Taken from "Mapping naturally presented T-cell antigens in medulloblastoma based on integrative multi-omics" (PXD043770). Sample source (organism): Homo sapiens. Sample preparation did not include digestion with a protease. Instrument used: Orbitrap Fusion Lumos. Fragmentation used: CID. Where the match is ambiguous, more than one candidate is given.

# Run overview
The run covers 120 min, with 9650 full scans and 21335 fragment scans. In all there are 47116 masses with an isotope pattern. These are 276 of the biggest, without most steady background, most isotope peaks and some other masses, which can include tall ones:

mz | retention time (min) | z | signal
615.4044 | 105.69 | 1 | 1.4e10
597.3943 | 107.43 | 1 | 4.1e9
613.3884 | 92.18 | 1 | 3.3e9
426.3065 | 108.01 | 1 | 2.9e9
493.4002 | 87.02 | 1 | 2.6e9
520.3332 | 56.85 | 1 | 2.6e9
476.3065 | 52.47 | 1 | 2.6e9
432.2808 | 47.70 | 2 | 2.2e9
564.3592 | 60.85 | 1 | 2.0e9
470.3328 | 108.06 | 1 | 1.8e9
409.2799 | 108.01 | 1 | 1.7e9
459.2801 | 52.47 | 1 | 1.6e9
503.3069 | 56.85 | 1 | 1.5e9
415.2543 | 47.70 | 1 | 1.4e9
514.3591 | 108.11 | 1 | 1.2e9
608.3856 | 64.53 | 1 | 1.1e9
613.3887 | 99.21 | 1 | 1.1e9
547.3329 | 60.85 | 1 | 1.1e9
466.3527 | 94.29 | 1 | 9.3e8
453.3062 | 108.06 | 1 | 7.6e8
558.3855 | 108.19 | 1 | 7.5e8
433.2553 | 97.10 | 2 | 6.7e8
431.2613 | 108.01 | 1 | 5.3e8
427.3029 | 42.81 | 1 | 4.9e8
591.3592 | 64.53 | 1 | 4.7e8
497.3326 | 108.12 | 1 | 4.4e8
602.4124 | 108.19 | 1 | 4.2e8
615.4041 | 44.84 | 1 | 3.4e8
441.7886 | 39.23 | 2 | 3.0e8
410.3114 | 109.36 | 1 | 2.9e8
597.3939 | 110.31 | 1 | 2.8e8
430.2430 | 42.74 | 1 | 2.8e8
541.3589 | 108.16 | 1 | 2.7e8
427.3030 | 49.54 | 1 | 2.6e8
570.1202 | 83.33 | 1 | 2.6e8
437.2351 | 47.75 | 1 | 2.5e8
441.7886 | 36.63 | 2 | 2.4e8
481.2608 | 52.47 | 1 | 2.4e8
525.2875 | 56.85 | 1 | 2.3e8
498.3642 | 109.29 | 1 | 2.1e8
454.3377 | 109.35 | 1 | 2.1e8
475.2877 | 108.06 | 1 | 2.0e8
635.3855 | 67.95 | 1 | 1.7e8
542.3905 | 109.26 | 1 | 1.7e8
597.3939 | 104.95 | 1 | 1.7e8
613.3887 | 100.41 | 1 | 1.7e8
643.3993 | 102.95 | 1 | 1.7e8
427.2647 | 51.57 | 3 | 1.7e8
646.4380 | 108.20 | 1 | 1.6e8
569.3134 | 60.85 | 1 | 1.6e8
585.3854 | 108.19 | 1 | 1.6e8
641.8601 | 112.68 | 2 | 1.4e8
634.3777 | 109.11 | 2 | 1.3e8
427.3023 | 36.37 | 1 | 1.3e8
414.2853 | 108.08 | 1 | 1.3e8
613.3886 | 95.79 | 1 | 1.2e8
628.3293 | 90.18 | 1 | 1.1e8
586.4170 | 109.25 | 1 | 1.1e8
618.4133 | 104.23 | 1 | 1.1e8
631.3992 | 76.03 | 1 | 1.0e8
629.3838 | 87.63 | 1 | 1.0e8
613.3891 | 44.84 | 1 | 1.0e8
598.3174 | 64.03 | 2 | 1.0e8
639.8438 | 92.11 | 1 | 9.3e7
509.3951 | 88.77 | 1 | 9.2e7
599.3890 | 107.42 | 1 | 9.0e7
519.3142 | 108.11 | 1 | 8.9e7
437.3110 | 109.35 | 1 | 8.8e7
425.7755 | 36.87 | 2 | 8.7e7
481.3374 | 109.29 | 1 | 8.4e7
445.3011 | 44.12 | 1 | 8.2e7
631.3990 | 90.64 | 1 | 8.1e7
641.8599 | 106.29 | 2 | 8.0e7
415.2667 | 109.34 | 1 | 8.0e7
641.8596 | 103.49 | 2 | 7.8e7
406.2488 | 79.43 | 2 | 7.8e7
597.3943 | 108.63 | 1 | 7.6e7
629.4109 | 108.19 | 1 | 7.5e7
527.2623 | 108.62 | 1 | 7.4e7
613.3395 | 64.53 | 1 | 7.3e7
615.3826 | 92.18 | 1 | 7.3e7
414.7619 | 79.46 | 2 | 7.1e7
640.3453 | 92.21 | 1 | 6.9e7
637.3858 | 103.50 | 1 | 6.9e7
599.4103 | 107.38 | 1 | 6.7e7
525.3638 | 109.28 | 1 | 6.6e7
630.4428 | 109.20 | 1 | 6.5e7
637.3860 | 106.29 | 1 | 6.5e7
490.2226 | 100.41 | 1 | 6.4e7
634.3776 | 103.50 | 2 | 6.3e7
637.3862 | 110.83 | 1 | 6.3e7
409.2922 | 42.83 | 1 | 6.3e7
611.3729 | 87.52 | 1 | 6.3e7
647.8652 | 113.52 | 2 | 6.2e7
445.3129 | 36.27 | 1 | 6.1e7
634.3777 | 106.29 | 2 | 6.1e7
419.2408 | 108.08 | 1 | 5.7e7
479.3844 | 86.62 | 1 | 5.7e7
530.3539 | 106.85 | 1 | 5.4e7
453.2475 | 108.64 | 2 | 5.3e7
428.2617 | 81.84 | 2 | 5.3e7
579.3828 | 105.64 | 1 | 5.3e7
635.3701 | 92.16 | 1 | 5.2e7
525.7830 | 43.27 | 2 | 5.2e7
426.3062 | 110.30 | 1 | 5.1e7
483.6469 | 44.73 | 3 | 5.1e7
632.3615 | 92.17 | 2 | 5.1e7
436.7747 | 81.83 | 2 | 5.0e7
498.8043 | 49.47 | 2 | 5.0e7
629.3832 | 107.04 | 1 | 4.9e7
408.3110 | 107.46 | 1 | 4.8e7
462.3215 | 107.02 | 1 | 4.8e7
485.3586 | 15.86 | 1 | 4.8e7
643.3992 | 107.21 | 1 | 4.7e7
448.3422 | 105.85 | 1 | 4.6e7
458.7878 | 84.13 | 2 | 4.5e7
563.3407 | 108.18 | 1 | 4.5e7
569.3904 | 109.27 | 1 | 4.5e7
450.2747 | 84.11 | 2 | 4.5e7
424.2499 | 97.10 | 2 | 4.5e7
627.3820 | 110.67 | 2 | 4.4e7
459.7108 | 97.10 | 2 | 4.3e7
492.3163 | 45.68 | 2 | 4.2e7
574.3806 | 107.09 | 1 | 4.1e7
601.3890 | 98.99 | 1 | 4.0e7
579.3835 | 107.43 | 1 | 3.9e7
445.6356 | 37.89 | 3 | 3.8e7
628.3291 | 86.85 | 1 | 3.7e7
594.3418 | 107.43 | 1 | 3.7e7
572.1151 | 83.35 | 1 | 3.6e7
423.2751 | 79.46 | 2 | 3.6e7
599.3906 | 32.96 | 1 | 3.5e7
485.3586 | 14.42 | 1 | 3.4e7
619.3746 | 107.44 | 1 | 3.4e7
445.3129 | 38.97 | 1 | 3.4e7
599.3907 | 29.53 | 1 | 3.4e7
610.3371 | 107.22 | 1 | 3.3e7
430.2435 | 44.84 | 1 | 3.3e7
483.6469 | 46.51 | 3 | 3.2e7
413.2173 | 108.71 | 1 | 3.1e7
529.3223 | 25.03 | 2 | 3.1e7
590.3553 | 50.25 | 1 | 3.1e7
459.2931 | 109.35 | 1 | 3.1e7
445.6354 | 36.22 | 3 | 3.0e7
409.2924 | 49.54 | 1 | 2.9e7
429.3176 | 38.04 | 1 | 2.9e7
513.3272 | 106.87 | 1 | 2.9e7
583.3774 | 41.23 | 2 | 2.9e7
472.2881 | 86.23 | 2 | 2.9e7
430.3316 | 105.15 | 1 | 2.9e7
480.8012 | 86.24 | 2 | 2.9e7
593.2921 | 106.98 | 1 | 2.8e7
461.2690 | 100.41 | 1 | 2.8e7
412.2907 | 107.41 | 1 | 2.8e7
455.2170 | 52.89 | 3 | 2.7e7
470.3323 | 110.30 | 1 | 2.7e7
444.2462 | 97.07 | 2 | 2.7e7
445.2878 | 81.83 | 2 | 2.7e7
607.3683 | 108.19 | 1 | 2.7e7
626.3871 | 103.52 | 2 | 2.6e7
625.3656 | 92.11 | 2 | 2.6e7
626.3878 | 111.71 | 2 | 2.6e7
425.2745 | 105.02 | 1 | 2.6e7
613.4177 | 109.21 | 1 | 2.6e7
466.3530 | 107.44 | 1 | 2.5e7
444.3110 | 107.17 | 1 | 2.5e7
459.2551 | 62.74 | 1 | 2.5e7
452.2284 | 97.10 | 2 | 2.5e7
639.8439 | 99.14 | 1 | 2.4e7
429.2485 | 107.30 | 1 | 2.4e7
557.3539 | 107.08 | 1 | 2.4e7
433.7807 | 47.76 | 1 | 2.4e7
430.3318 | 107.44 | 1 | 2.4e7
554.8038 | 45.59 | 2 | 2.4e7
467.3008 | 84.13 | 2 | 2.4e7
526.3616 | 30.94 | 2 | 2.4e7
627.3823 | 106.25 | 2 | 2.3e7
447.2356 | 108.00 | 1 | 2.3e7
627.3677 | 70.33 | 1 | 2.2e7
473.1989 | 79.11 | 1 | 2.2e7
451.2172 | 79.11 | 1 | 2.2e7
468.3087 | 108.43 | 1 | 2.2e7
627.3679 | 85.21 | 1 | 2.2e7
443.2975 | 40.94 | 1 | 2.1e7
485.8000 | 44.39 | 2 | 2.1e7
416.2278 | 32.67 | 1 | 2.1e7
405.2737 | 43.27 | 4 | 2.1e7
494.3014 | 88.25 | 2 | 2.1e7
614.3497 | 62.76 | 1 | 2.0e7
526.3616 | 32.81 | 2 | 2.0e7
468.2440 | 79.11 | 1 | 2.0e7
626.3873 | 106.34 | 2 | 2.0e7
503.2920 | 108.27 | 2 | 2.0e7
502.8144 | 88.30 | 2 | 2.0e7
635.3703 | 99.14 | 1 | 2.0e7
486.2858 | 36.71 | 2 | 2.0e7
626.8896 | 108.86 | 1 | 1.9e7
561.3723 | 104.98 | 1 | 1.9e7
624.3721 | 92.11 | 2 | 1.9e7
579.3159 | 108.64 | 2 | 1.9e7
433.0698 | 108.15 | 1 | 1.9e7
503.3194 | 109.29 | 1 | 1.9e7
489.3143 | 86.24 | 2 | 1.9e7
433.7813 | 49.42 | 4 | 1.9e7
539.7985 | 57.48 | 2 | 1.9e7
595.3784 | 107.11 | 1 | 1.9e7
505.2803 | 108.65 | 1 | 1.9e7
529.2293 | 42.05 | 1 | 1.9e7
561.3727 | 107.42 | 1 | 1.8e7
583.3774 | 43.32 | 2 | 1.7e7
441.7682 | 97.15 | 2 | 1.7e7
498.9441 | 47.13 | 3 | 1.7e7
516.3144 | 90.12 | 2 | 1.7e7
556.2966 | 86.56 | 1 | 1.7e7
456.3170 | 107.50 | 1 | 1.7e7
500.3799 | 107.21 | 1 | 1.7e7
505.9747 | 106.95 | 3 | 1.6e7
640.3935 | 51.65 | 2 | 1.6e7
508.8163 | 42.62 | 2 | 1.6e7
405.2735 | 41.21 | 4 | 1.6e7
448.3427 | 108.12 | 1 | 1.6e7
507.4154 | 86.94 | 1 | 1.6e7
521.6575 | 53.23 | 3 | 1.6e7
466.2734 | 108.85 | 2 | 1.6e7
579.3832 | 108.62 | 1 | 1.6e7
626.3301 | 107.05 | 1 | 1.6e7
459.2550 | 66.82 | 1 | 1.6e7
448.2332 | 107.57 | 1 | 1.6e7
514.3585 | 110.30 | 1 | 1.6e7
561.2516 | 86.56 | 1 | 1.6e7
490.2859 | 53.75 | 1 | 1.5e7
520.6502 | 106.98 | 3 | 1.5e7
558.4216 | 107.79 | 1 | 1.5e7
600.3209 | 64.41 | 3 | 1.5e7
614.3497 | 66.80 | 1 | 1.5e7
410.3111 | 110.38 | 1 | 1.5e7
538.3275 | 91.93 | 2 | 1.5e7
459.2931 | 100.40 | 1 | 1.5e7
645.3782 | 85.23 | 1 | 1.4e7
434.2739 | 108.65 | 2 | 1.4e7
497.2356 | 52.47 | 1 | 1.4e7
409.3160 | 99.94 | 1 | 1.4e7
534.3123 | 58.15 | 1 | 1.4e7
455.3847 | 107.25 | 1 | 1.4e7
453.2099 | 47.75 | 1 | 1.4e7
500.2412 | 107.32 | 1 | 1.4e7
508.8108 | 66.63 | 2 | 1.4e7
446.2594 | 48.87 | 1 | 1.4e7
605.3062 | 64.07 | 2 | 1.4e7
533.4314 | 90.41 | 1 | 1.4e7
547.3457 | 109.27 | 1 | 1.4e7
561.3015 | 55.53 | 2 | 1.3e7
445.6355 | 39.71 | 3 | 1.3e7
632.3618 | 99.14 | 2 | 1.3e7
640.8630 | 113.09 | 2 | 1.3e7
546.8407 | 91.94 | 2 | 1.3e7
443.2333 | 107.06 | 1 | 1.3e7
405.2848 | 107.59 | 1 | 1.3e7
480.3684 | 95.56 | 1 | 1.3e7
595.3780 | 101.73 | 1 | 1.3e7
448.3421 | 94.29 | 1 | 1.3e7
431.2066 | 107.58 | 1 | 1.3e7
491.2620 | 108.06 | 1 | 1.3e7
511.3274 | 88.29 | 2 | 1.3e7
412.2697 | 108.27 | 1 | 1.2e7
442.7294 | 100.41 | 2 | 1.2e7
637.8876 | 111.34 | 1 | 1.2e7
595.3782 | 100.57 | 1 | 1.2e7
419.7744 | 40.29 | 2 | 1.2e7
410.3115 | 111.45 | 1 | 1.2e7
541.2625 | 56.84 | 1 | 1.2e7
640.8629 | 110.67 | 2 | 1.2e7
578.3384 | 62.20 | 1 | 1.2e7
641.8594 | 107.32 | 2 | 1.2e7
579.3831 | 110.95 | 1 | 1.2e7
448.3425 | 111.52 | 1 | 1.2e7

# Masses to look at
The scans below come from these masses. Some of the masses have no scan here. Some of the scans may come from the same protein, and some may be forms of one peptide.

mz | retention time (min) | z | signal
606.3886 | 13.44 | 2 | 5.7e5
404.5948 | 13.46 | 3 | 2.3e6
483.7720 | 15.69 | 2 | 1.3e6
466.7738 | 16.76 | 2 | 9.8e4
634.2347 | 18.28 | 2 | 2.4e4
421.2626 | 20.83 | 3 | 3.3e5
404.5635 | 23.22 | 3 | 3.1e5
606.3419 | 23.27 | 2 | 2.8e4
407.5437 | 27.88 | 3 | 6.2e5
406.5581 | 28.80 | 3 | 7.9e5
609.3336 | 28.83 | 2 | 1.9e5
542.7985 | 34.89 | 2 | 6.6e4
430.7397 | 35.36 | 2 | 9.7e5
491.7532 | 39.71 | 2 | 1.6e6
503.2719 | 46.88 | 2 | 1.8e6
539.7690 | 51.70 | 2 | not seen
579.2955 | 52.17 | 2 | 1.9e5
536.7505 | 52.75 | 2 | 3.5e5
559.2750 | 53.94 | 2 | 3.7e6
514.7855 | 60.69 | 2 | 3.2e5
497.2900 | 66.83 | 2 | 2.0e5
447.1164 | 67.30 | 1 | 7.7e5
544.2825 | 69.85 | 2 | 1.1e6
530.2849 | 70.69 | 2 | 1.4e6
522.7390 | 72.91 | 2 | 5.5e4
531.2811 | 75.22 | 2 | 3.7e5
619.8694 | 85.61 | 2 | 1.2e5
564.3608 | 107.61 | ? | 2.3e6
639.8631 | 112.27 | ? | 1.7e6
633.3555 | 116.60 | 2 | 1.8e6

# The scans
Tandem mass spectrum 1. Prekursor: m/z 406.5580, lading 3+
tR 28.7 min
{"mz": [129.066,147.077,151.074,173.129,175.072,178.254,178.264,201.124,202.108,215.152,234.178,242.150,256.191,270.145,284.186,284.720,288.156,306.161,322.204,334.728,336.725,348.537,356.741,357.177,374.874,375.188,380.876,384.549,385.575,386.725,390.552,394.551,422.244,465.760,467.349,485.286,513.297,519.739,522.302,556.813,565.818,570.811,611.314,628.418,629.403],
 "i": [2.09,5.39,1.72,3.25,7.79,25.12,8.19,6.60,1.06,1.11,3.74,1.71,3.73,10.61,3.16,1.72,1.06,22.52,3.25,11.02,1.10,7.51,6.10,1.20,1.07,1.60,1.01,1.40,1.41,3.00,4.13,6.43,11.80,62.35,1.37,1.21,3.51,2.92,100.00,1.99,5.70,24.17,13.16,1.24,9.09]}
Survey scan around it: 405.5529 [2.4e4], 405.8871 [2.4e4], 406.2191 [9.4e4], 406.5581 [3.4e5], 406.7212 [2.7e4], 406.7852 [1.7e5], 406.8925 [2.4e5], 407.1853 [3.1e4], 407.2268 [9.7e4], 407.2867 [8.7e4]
Candidate peptides:
1) SSLSAEAIRQR, very strong
Marked peaks: y9 2+ = 522.302, y8 2+ = 465.760, y7 2+ = 422.244, b3-H2O = 270.145, b2 = 175.072, y9 3+ = 348.537, int. SL = 201.124, y10 2+ = 565.818, a2 = 147.077, y9-H2O 2+ = 513.297, int. SL-CO = 173.129, y5 2+ = 322.204, y6 2+ = 386.725, y10-H2O 2+ = 556.813, b4 = 375.188, b4-H2O = 357.177, b3 = 288.156

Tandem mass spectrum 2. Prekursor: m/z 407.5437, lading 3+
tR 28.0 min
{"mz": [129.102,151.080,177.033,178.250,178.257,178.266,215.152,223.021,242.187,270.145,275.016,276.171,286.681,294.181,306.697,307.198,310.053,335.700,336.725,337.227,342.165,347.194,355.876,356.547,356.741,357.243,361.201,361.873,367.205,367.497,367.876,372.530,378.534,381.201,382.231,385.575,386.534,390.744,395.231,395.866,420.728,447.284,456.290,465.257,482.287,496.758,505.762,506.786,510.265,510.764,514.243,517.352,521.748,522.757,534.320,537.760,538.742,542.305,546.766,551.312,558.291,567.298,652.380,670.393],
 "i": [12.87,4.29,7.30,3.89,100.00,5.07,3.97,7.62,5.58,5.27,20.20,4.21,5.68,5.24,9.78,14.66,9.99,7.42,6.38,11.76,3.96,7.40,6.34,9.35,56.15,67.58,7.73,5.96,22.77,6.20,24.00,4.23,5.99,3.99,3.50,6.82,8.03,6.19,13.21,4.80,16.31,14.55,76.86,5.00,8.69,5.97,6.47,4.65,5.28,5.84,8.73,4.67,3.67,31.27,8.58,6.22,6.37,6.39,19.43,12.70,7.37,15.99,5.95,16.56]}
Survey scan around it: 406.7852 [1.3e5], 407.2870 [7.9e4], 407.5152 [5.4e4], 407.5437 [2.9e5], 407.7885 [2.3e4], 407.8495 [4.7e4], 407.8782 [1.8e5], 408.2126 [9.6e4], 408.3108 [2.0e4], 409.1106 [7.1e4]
Candidate peptides:
1) (pyro)-QASEEIGKTFK, weak
Marked peaks: y3 = 395.231, y1-H2O = 129.102, b10 2+ = 537.760, y9-H2O 2+ = 510.764, y2 = 294.181, y2-H2O = 276.171

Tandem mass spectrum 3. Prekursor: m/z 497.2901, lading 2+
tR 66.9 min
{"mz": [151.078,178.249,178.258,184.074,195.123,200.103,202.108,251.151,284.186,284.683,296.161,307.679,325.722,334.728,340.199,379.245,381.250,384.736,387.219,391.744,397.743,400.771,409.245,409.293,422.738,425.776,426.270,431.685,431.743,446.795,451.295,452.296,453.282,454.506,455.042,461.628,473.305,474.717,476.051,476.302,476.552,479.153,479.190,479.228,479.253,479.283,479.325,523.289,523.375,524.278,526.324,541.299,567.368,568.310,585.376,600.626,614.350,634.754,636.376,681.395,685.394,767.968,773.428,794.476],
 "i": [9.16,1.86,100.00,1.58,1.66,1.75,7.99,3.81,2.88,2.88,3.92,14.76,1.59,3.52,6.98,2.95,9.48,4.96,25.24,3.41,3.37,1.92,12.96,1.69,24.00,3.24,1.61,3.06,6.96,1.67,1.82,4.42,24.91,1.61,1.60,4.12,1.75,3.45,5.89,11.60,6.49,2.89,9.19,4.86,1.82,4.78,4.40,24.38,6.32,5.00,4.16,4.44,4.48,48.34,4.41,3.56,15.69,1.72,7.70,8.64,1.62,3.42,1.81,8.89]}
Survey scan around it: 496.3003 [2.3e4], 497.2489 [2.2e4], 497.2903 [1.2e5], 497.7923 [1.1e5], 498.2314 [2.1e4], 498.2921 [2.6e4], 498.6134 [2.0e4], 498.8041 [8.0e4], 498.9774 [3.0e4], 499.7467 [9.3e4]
Candidate peptides:
1) QALLDLHAL, very strong
Marked peaks: y5 = 568.310, b7-H2O 2+ = 387.219, y4 = 453.282, b5-H2O = 523.289, b8-H2O 2+ = 422.738, b4-NH3 = 409.245, y7 = 794.476, y6 = 681.395, b6-H2O = 636.376, y3 = 340.199, b8 2+ = 431.743, b5-NH3 = 524.278, b5 = 541.299, b3-NH3 = 296.161, int. LH = 251.151, y7 2+ = 397.743, b7-H2O = 773.428, b2 = 200.103, b4 = 426.270

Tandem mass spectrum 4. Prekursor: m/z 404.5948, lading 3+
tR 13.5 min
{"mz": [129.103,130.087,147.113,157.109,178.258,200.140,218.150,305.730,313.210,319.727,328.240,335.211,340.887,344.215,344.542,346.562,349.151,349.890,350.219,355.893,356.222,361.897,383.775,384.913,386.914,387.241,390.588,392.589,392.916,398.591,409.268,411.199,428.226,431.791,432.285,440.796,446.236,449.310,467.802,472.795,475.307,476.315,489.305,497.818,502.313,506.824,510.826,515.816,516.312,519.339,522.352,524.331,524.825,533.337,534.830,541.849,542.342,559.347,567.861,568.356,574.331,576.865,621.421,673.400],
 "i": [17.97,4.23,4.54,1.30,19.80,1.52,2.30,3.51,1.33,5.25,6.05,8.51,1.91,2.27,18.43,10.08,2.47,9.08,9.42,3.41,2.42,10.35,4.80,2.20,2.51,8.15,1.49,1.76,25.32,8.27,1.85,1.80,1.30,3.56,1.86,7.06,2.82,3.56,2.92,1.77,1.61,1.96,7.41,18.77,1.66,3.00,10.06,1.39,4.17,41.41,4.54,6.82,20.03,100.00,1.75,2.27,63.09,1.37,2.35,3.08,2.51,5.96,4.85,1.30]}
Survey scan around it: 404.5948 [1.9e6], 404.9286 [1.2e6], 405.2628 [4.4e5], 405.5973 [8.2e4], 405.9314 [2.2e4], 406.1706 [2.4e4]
Candidate peptides:
1) RRIIVKNNAK, very strong
Marked peaks: b9 2+ = 533.337, b9-NH3 2+ = 524.825, b8 2+ = 497.818, y1-H2O = 129.103, precursor-H2O 3+ = 398.591, b8-NH3 2+ = 489.305, b7 2+ = 440.796, b9-H2O 2+ = 524.331, b5 2+ = 319.727, b5-NH3 = 621.421, b6 2+ = 383.775, b4-NH3 = 522.352, y1 = 147.113, y1-NH3 = 130.087, b7-H2O 2+ = 431.791, y4 = 446.236, y5 = 574.331, y2 = 218.150, b7-NH3 2+ = 432.285, b3-NH3 = 409.268, y2-H2O = 200.140, b2 = 313.210, y4-H2O = 428.226, b2 2+ = 157.109, y6 = 673.400

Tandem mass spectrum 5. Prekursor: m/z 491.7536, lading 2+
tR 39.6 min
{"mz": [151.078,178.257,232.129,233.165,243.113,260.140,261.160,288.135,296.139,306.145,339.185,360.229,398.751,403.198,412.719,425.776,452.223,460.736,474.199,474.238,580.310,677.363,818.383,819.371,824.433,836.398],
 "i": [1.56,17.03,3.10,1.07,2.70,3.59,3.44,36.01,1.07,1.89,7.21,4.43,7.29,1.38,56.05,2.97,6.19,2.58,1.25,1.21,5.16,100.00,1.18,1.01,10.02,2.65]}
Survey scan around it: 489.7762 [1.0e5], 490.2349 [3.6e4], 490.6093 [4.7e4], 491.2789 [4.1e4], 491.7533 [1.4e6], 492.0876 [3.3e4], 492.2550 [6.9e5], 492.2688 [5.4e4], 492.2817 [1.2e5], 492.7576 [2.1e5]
Candidate peptides:
1) GTFPGNYVK, very strong
Marked peaks: y6 = 677.363, y7 2+ = 412.719, b3-H2O = 288.135, y7 = 824.433, y6 2+ = 339.185, y5 = 580.310, b8 = 836.398, b3 = 306.145, b4 = 403.198, b8-H2O = 818.383, b8-NH3 = 819.371

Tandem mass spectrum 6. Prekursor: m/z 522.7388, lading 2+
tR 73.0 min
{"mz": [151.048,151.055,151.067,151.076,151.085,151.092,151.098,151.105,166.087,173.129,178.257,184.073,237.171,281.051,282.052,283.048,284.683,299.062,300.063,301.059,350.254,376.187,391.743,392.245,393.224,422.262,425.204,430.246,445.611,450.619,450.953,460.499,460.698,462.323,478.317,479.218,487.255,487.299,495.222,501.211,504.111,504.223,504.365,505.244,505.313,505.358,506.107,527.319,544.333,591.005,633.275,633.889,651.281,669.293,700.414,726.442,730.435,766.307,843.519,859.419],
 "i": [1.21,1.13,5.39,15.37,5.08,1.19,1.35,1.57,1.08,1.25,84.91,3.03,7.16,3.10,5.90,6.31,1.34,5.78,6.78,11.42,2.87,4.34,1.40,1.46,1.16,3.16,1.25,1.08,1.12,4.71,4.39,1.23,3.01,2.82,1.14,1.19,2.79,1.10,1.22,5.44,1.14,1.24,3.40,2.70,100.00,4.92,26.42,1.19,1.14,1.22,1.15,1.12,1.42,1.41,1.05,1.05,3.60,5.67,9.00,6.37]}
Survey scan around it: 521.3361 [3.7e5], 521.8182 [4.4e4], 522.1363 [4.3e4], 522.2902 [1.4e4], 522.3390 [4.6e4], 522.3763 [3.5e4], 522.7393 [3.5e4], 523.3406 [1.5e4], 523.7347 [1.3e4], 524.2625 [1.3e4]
Candidate peptides:
1) LFDPM(ox)TGTF, moderate
Marked peaks: y7-H2O = 766.307, b3 = 376.187, y6-H2O = 651.281, y6 = 669.293, y4 = 425.204, y1 = 166.087

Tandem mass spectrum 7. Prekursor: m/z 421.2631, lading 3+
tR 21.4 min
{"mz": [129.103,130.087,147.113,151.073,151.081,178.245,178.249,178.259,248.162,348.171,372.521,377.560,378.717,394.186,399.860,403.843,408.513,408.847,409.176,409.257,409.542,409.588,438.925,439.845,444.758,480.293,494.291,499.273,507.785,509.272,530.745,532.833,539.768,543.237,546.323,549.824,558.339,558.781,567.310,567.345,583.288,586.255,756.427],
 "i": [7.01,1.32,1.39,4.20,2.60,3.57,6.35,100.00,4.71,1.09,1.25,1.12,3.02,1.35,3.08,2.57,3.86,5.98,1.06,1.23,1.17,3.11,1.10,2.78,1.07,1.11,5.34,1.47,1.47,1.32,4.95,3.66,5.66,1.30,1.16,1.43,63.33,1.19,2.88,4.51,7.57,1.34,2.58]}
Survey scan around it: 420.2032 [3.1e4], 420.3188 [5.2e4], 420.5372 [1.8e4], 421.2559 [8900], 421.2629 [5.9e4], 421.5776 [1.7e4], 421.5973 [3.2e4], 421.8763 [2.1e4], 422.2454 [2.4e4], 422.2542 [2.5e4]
Candidate peptides: no reliable match

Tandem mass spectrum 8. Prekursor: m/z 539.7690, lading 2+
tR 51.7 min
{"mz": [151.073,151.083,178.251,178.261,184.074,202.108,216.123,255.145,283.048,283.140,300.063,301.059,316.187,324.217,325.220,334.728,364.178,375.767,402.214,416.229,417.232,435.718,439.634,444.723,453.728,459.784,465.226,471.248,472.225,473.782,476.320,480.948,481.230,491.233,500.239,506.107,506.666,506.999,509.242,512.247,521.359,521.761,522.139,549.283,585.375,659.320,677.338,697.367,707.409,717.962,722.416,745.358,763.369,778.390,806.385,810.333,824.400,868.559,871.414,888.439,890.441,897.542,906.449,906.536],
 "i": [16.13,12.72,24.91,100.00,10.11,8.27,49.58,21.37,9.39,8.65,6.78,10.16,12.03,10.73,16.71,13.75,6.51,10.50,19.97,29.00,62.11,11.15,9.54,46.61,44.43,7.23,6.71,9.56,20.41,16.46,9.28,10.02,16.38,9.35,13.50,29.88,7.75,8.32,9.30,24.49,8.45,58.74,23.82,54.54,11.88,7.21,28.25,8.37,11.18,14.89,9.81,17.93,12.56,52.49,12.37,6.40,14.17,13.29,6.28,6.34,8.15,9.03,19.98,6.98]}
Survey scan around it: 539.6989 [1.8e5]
Candidate peptides:
1) ATQTQFFHV, very strong
Marked peaks: y4 = 549.283, y6 = 778.390, y7-H2O 2+ = 444.723, y7 2+ = 453.728, b5-H2O = 512.247, y2 = 255.145, b8-H2O 2+ = 472.225, y7 = 906.449, y3 = 402.214, b8 2+ = 481.230, b7 = 824.400, b7-H2O = 806.385, b3-H2O = 283.140, b6-H2O = 659.320, y7-H2O = 888.439

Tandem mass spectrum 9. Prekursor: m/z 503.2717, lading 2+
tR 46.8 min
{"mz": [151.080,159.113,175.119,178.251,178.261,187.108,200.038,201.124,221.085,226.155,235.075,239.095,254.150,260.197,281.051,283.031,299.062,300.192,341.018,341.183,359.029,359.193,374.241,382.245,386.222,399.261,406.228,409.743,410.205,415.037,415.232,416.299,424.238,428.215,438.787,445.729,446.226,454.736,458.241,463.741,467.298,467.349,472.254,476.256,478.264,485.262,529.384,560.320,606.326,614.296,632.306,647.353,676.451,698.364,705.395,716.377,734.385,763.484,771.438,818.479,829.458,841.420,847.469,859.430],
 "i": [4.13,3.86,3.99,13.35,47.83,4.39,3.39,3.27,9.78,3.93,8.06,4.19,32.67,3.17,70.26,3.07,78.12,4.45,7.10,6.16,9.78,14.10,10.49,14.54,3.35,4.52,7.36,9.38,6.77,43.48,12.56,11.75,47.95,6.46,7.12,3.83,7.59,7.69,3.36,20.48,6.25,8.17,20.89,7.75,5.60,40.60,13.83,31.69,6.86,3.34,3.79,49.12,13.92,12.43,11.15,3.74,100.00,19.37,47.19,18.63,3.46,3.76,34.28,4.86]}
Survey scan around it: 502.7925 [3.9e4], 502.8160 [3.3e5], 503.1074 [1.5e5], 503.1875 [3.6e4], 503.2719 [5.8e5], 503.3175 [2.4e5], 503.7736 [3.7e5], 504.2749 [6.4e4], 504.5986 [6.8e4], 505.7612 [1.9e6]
Candidate peptides:
1) GTLSSWNLK, very strong
Marked peaks: y6 = 734.385, y5 = 647.353, y7 2+ = 424.238, y7 = 847.469, b3-H2O = 254.150, y4 = 560.320, b4 = 359.193, y7-H2O 2+ = 415.232, y3 = 374.241, b5 = 446.226, b5-H2O = 428.215, b4-H2O = 341.183, b8 = 859.430, b6 = 632.306, b8-H2O = 841.420, y6-H2O = 716.377, y7-H2O = 829.458, b6-H2O = 614.296, y2 = 260.197
Probably co-isolated: SVIVQPFSK (2+), giving b2 = 187.108, b3 = 300.192, b4 = 399.261, y4 = 478.264, y5 = 606.326, y6 = 705.395, b7 = 771.438, y7 = 818.479

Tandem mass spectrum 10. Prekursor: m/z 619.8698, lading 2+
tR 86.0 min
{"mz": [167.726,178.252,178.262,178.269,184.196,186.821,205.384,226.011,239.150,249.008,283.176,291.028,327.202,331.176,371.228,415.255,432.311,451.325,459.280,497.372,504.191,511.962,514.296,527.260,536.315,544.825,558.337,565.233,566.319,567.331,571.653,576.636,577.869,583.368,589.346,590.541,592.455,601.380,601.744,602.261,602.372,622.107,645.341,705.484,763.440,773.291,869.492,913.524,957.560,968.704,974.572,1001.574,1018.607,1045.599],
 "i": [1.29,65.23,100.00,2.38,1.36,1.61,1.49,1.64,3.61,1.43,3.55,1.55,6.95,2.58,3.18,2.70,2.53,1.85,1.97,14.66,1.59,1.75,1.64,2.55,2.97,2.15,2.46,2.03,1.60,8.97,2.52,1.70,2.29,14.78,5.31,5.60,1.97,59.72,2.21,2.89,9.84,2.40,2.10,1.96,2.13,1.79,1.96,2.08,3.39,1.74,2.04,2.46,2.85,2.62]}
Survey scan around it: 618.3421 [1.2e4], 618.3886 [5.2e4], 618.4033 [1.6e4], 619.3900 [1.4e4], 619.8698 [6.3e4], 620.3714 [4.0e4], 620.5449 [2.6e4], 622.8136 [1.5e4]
Candidate peptides: no confident match

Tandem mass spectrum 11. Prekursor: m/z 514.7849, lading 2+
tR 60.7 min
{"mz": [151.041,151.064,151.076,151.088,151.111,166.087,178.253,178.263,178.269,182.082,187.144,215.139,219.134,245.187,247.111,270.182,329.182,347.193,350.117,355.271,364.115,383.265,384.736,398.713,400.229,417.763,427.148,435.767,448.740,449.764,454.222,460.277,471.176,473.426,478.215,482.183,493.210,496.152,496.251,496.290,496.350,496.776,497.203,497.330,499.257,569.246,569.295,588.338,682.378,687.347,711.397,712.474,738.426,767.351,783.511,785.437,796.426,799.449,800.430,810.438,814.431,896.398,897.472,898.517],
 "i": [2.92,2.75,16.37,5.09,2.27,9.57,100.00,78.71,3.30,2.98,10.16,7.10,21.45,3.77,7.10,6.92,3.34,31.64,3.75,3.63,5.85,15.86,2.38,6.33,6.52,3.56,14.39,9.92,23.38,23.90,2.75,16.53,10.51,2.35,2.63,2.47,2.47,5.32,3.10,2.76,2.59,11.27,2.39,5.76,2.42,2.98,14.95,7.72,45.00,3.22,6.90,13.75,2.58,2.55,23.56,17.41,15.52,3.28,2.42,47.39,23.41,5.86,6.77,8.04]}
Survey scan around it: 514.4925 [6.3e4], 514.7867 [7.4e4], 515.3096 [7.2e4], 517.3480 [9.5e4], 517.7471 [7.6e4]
Candidate peptides:
1) TIPEQIQSL, very strong
Marked peaks: b7 = 810.438, b6 = 682.378, y3 = 347.193, y7 = 814.431, y2 = 219.134, y4 = 460.277, y7-H2O = 796.426, b5 = 569.295, a2 = 187.144, y5 = 588.338, b2 = 215.139, b8 = 897.472, y3-H2O = 329.182

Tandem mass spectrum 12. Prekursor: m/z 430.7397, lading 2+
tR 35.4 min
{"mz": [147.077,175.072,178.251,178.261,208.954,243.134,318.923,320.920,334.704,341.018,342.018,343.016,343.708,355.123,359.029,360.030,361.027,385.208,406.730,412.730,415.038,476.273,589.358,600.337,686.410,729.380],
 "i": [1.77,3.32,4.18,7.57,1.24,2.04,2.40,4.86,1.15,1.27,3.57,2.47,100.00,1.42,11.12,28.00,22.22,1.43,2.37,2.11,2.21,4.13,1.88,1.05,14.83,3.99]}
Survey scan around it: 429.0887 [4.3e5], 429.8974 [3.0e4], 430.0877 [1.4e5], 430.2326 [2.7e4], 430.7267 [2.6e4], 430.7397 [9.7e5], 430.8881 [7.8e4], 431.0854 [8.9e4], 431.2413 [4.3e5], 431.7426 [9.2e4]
Candidate peptides:
1) SSPLSKEL, strong
Marked peaks: y6 2+ = 343.708, y6 = 686.410, y4 = 476.273, b7 = 729.380, b2 = 175.072, y2-H2O = 243.134, y5 = 589.358, a2 = 147.077, b4 = 385.208, y6-H2O 2+ = 334.704, b6 = 600.337

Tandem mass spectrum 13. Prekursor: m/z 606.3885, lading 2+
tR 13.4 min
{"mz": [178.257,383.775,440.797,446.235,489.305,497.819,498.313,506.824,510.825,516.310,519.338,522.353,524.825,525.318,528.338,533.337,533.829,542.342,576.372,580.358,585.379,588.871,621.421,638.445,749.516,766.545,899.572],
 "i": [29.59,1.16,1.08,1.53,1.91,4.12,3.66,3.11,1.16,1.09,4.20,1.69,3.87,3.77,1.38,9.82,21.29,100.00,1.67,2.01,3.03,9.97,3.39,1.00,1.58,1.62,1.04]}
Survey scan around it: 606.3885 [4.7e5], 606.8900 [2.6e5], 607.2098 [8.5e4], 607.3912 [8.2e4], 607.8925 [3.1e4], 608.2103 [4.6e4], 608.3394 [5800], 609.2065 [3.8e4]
The same neutral mass as scan 4, at another charge and at about the same time. The peaks in common include that scan's b6 2+, b7 2+, b8 2+, b9 2+ and y4.
Candidate peptides:
1) RRIIVKNNAK, very strong
Marked peaks: b9 2+ = 533.337, b8 2+ = 497.819, b9-NH3 2+ = 524.825, b5-NH3 = 621.421, b8-NH3 2+ = 489.305, b4-NH3 = 522.353, b6 = 766.545, b6-NH3 = 749.516, y4 = 446.235, y9 2+ = 528.338, b6 2+ = 383.775, b7 2+ = 440.797, y8 = 899.572, b5 = 638.445

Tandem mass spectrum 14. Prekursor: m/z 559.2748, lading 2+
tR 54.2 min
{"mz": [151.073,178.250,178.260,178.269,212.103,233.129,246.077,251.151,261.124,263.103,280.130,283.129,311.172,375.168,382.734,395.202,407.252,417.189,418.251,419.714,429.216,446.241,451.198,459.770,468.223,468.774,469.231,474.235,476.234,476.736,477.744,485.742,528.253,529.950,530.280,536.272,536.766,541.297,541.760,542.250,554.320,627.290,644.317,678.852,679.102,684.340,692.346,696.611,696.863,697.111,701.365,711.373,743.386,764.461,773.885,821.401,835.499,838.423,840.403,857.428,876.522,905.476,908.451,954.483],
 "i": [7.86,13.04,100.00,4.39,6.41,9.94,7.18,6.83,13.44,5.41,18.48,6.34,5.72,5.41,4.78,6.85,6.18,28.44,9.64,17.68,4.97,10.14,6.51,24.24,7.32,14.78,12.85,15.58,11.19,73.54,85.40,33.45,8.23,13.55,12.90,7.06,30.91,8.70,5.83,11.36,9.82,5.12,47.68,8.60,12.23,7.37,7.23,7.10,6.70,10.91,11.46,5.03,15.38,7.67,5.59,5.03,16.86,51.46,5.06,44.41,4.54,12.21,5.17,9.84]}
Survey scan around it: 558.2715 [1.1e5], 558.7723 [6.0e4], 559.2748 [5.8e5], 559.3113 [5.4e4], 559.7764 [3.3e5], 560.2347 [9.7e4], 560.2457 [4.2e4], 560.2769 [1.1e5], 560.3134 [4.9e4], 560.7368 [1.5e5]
Candidate peptides:
1) YPNVNIHNF, very strong
Marked peaks: y8 2+ = 477.744, b8 2+ = 476.736, b7 = 838.423, y5 = 644.317, y7 = 857.428, y3 = 417.189, y2 = 280.130, b7 2+ = 419.714, b4 = 474.235, y6 = 743.386, b2 = 261.124, y8-NH3 2+ = 469.231, b6 = 701.365, a4 = 446.241, a2 = 233.129, y8 = 954.483, b6-NH3 = 684.340, b8-NH3 2+ = 468.223, int. IH = 251.151, int. PN = 212.103, int. PNV = 311.172, b3 = 375.168, y2-NH3 = 263.103, y5-NH3 = 627.290, y7-NH3 = 840.403, b7-NH3 = 821.401, y7 2+ = 429.216
Probably co-isolated: RIHFPLATY (2+), giving y2 = 283.129, b3 = 407.252, b4 = 554.320, y6 = 711.373, b6 = 764.461, b7 = 835.499

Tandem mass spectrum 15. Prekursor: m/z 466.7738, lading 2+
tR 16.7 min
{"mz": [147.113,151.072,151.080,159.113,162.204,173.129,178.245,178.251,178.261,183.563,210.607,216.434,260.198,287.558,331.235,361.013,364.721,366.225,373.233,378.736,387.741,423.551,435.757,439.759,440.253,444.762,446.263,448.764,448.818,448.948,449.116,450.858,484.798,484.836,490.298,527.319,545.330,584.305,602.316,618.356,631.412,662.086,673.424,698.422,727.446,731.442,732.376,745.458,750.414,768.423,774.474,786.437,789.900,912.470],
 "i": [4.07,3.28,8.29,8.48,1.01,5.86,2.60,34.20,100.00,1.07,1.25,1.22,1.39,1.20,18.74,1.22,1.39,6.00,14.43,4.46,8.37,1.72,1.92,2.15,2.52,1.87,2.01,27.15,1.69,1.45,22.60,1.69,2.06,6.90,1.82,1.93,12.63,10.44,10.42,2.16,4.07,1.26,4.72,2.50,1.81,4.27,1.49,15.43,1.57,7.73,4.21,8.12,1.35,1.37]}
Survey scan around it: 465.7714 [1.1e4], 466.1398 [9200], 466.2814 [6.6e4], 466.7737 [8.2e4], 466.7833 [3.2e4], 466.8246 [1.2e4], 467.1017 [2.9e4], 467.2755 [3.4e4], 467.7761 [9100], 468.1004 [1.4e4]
Candidate peptides:
1) GTTKVDALK, very strong
Marked peaks: y3 = 331.235, y5 = 545.330, b6-H2O = 584.305, b6 = 602.316, y7 2+ = 387.741, b8 = 786.437, b8-H2O = 768.423, y6 = 673.424, y7-H2O 2+ = 378.736, y7 = 774.474, y1 = 147.113, y4 = 446.263, y5-H2O = 527.319, y2 = 260.198

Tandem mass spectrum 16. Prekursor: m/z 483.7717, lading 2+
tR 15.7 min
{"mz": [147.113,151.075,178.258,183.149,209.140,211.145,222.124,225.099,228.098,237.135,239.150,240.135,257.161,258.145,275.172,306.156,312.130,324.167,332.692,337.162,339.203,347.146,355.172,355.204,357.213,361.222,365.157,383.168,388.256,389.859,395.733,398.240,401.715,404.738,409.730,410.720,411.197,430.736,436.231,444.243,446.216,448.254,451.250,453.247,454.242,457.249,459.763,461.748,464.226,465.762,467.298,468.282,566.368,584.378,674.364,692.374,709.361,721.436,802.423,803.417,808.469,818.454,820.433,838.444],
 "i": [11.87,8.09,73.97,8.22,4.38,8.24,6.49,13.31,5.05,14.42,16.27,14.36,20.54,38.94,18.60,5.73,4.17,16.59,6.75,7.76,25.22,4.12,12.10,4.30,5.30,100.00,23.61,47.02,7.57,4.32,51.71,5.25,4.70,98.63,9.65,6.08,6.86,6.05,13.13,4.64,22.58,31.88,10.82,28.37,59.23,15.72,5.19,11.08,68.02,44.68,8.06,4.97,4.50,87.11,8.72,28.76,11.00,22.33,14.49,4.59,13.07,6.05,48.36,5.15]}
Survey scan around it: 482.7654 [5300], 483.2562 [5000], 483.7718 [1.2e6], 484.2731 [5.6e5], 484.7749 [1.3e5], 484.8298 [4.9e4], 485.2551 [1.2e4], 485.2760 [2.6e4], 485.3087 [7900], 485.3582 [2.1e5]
Candidate peptides:
1) ASSHVPIQK, very strong
Marked peaks: y6 2+ = 361.222, y7 2+ = 404.738, y5 = 584.378, b5-H2O = 464.226, y7-H2O 2+ = 395.733, b8 = 820.433, b4 = 383.168, y2-NH3 = 258.145, y8 2+ = 448.254, b7 = 692.374, int. PIQ = 339.203, b4-H2O = 365.157, y6 = 721.436, y2-H2O = 257.161, y2 = 275.172, int. SHV = 324.167, b8-H2O = 802.423, int. HV = 237.135, int. SH = 225.099, y7 = 808.469, a4 = 355.172, y1 = 147.113, b7-H2O = 674.364, int. PI = 211.145, int. PI-CO = 183.149, y4-H2O = 467.298, y3 = 388.256, int. SSHV = 411.197, b8 2+ = 410.720, int. SHV-H2O = 306.156, b3-H2O = 228.098, y4-NH3 = 468.282, b8-H2O 2+ = 401.715, int. HV-CO = 209.140, int. SSH = 312.130

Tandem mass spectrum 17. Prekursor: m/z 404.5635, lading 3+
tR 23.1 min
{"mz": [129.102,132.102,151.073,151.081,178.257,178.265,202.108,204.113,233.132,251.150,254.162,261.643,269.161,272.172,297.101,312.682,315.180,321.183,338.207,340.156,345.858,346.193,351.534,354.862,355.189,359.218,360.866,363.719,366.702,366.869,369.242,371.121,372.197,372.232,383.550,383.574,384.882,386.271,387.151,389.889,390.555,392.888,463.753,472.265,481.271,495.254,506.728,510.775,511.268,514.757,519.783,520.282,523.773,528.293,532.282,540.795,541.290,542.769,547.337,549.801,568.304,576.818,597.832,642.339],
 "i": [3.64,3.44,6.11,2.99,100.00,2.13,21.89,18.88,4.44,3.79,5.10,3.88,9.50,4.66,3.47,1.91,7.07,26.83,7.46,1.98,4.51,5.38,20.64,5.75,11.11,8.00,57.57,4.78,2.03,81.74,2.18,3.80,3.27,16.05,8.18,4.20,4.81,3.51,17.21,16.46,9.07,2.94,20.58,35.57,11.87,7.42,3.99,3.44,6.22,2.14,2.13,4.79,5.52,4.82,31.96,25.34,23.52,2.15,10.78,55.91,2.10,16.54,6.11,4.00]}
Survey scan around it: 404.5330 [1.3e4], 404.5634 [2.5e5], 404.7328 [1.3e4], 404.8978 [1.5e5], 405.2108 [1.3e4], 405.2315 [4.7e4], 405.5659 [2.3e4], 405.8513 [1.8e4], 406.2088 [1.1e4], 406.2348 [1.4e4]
Candidate peptides:
1) RRFTRPEHL, very strong
Marked peaks: b7 2+ = 472.265, b8-NH3 2+ = 532.282, b8 2+ = 540.795, b7-NH3 2+ = 463.753, y2 = 269.161, b5 2+ = 359.218, y4 = 495.254, y8 2+ = 528.293, y2-H2O = 251.150, y1 = 132.102, y8-NH3 2+ = 519.783

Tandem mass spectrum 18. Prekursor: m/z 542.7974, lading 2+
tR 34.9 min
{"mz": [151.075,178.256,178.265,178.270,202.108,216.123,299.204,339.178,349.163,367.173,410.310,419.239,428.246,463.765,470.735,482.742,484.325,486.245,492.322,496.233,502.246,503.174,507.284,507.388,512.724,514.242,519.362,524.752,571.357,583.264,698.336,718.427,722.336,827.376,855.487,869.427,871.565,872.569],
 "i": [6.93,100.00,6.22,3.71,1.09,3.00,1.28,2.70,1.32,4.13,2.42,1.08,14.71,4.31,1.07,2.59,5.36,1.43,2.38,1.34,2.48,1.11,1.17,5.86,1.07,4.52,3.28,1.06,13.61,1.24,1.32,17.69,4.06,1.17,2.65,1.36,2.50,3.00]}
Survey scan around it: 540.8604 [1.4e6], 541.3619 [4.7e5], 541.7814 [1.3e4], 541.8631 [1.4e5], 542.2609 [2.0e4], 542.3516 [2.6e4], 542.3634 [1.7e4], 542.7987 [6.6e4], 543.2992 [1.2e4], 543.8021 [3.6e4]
Candidate peptides:
1) ASAHFSPVLR, very strong
Marked peaks: y6 = 718.427, y7 2+ = 428.246, y5 = 571.357, y4 = 484.325, b5 = 514.242, y8 2+ = 463.765, b4 = 367.173, a4 = 339.178, y7 = 855.487, a5 = 486.245, b5-H2O = 496.233, b4-H2O = 349.163, b6-H2O = 583.264, y9 2+ = 507.284, y7-H2O 2+ = 419.239

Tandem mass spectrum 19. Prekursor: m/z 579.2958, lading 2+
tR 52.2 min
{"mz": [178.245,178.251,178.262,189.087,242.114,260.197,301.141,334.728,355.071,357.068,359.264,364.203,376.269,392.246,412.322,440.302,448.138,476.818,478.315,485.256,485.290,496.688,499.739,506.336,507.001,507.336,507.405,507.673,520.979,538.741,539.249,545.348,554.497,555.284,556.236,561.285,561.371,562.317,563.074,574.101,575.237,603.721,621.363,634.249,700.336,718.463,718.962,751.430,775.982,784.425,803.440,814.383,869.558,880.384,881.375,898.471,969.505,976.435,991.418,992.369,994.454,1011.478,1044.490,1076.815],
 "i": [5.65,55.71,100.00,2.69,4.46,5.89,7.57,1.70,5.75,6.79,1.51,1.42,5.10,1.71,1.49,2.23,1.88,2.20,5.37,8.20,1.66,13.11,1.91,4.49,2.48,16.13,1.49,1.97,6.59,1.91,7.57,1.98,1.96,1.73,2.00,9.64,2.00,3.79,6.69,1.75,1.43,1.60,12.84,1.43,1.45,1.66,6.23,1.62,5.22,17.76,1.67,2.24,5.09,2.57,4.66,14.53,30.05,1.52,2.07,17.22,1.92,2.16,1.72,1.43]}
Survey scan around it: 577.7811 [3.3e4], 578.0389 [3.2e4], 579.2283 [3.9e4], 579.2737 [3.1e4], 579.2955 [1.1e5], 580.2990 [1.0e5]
Candidate peptides:
1) STANYDFVLK, very strong
Marked peaks: y8 = 969.505, y6 = 784.425, y7 = 898.471, y5 = 621.363, y8 2+ = 485.256, y2 = 260.197, b8-NH3 = 881.375, y4 = 506.336, b3-H2O = 242.114, b2 = 189.087, b8-H2O = 880.384, b9 = 1011.478, b9-NH3 = 994.454, y3 = 359.264, b6-H2O = 634.249

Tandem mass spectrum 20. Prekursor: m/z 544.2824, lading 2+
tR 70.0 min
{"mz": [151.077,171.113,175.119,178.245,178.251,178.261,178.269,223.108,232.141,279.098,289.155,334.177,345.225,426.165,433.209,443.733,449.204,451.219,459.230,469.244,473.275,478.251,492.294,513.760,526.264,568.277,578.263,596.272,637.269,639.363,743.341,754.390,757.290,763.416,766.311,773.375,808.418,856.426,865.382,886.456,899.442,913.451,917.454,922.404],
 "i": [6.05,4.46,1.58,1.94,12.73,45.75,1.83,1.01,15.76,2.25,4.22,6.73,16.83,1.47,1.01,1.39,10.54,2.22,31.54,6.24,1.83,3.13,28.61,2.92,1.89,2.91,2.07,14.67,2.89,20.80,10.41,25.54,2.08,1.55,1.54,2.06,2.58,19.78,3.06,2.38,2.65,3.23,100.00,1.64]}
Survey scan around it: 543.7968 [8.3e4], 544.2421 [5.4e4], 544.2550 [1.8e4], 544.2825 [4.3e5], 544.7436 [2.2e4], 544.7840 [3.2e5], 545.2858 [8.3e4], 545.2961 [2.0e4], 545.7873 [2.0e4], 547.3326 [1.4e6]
Candidate peptides:
1) AVYDFFIGR, very strong
Marked peaks: y7 = 917.454, y7 2+ = 459.230, y4 = 492.294, y6 = 754.390, y5 = 639.363, b7 = 856.426, y3 = 345.225, y2 = 232.141, b5 = 596.272, b4 = 449.204, b6 = 743.341, b3 = 334.177, b2 = 171.113, b8 = 913.451, a5 = 568.277, y7-H2O = 899.442, int. YD = 279.098, b5-H2O = 578.263, y1 = 175.119, int. YDF = 426.165
Probably co-isolated: VFDM(ox)GAEVGF (2+), giving y2 = 223.108, y4 = 451.219, b6 = 637.269, b7 = 766.311, b8 = 865.382, b9 = 922.404

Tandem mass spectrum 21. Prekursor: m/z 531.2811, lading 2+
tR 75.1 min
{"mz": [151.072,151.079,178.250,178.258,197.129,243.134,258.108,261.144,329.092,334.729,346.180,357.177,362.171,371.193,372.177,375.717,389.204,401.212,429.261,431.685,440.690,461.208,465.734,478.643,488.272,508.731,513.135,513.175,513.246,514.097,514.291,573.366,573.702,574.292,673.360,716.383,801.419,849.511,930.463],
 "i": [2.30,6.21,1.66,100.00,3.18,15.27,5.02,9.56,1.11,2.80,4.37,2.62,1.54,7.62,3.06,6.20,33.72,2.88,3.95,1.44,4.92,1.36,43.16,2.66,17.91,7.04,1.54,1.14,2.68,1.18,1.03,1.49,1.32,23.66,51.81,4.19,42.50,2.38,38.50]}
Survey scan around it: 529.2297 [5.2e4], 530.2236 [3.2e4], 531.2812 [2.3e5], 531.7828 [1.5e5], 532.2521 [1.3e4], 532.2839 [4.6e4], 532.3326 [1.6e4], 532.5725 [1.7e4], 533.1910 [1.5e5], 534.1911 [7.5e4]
Candidate peptides:
1) M(ox)VVDIVQEL, very strong
Marked peaks: b6 = 673.360, b7 = 801.419, b8 = 930.463, y3 = 389.204, b5 = 574.292, y4 = 488.272, y2-H2O = 243.134, y2 = 261.144, y3-H2O = 371.193, int. QE = 258.108, b3 = 346.180, y6 = 716.383, y3-NH3 = 372.177, int. VQE = 357.177, b4 = 461.208

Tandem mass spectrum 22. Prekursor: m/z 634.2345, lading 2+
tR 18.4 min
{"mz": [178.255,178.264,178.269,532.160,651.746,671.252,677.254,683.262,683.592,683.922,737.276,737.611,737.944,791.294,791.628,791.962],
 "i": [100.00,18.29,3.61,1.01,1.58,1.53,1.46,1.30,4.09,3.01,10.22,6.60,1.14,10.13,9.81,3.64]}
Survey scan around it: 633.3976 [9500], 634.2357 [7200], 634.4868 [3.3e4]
Candidate peptides: none found

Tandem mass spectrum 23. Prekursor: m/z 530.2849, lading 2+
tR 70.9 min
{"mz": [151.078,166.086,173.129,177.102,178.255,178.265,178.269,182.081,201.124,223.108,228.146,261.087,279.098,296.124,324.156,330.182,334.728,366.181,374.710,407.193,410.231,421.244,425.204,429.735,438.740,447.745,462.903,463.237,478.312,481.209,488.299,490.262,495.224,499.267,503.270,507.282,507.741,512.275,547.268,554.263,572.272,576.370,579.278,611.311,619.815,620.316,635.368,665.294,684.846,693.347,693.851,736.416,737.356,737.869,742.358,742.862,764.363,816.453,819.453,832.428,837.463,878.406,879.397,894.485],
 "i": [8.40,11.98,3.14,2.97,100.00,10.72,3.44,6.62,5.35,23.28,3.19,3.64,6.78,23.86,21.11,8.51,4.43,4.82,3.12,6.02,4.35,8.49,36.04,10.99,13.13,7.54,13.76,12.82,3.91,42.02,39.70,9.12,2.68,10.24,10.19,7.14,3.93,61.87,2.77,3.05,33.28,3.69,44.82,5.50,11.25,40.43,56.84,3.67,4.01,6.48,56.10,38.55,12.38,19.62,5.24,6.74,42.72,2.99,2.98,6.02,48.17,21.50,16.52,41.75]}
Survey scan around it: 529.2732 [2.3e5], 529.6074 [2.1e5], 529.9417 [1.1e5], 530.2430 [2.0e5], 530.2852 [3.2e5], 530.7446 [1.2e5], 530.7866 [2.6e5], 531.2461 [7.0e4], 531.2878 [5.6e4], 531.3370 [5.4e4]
Candidate peptides:
1) ARFLFTTGF, very strong
Marked peaks: b5 = 635.368, b7 = 837.463, b8 = 894.485, b4 = 488.299, b6 = 736.416, y4 = 425.204, y5 = 572.272, y2 = 223.108, y3 = 324.156, b8-H2O 2+ = 438.740, y1 = 166.086, b8 2+ = 447.745, y4-H2O = 407.193, y7 = 832.428, b7-H2O 2+ = 410.231, b2 = 228.146, y5-H2O = 554.263, b7-H2O = 819.453
Probably co-isolated: FAFDPSVNY (2+), giving y1 = 182.081, y2 = 296.124, b3 = 366.181, b4 = 481.209, y5 = 579.278, b6 = 665.294, b7 = 764.363, b8 = 878.406

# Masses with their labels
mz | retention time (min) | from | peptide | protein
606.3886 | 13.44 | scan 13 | RRIIVKNNAK | PRKAR2B (or a close relative)
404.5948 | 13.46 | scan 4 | RRIIVKNNAK | PRKAR2B (or a close relative)
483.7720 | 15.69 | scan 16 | ASSHVPIQK | CUL4B
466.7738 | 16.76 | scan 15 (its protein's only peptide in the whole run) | GTTKVDALK | MPV17 (rests on one peptide)
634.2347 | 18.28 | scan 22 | unlabelled | -
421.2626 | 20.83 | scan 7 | unlabelled | -
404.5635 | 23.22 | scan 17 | RRFTRPEHL | USP22 (or a close relative)
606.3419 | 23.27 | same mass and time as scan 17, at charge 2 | RRFTRPEHL | USP22 (or a close relative)
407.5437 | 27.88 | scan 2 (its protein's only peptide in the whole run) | (pyro)-QASEEIGKTFK (uncertain) | PCDHB13, if the peptide is right (rests on one peptide)
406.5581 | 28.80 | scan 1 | SSLSAEAIRQR | SPTBN1
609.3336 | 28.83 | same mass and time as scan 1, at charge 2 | SSLSAEAIRQR | SPTBN1
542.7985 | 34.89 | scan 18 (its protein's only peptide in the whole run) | ASAHFSPVLR | TELO2 (rests on one peptide)
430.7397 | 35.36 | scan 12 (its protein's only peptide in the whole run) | SSPLSKEL | RPL26L1 (or a close relative) (rests on one peptide)
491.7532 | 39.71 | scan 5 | GTFPGNYVK | SORBS1 (or a close relative)
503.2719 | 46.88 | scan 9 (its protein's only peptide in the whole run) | GTLSSWNLK | CA5BP1 (rests on one peptide)
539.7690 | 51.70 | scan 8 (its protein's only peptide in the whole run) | ATQTQFFHV | IFI16 (or a close relative) (rests on one peptide)
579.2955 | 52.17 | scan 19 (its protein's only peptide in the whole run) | STANYDFVLK | RALGDS (rests on one peptide)
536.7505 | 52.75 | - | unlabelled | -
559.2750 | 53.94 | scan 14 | YPNVNIHNF | SPTBN1
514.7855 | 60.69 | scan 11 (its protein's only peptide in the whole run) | TIPEQIQSL | STK39 (rests on one peptide)
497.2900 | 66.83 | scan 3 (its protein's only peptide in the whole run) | QALLDLHAL | FTL (rests on one peptide)
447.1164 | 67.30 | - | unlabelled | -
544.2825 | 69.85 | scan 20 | AVYDFFIGR | LBR
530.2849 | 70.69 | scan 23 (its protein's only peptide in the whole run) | ARFLFTTGF | USP9X (or a close relative) (rests on one peptide)
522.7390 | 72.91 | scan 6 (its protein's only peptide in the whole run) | LFDPM(ox)TGTF (uncertain) | GTF2E1, if the peptide is right (rests on one peptide)
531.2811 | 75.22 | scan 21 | M(ox)VVDIVQEL | PDXK
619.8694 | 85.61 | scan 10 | unlabelled | -
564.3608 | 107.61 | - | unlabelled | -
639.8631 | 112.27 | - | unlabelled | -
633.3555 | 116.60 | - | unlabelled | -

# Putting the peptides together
- Scans 1 and 14: 2 peptides of Spectrin beta chain, non-erythrocytic 1 (SPTBN1, Q01082). These scans cover residues 190-198 and 1556-1566 of its 2364 residues.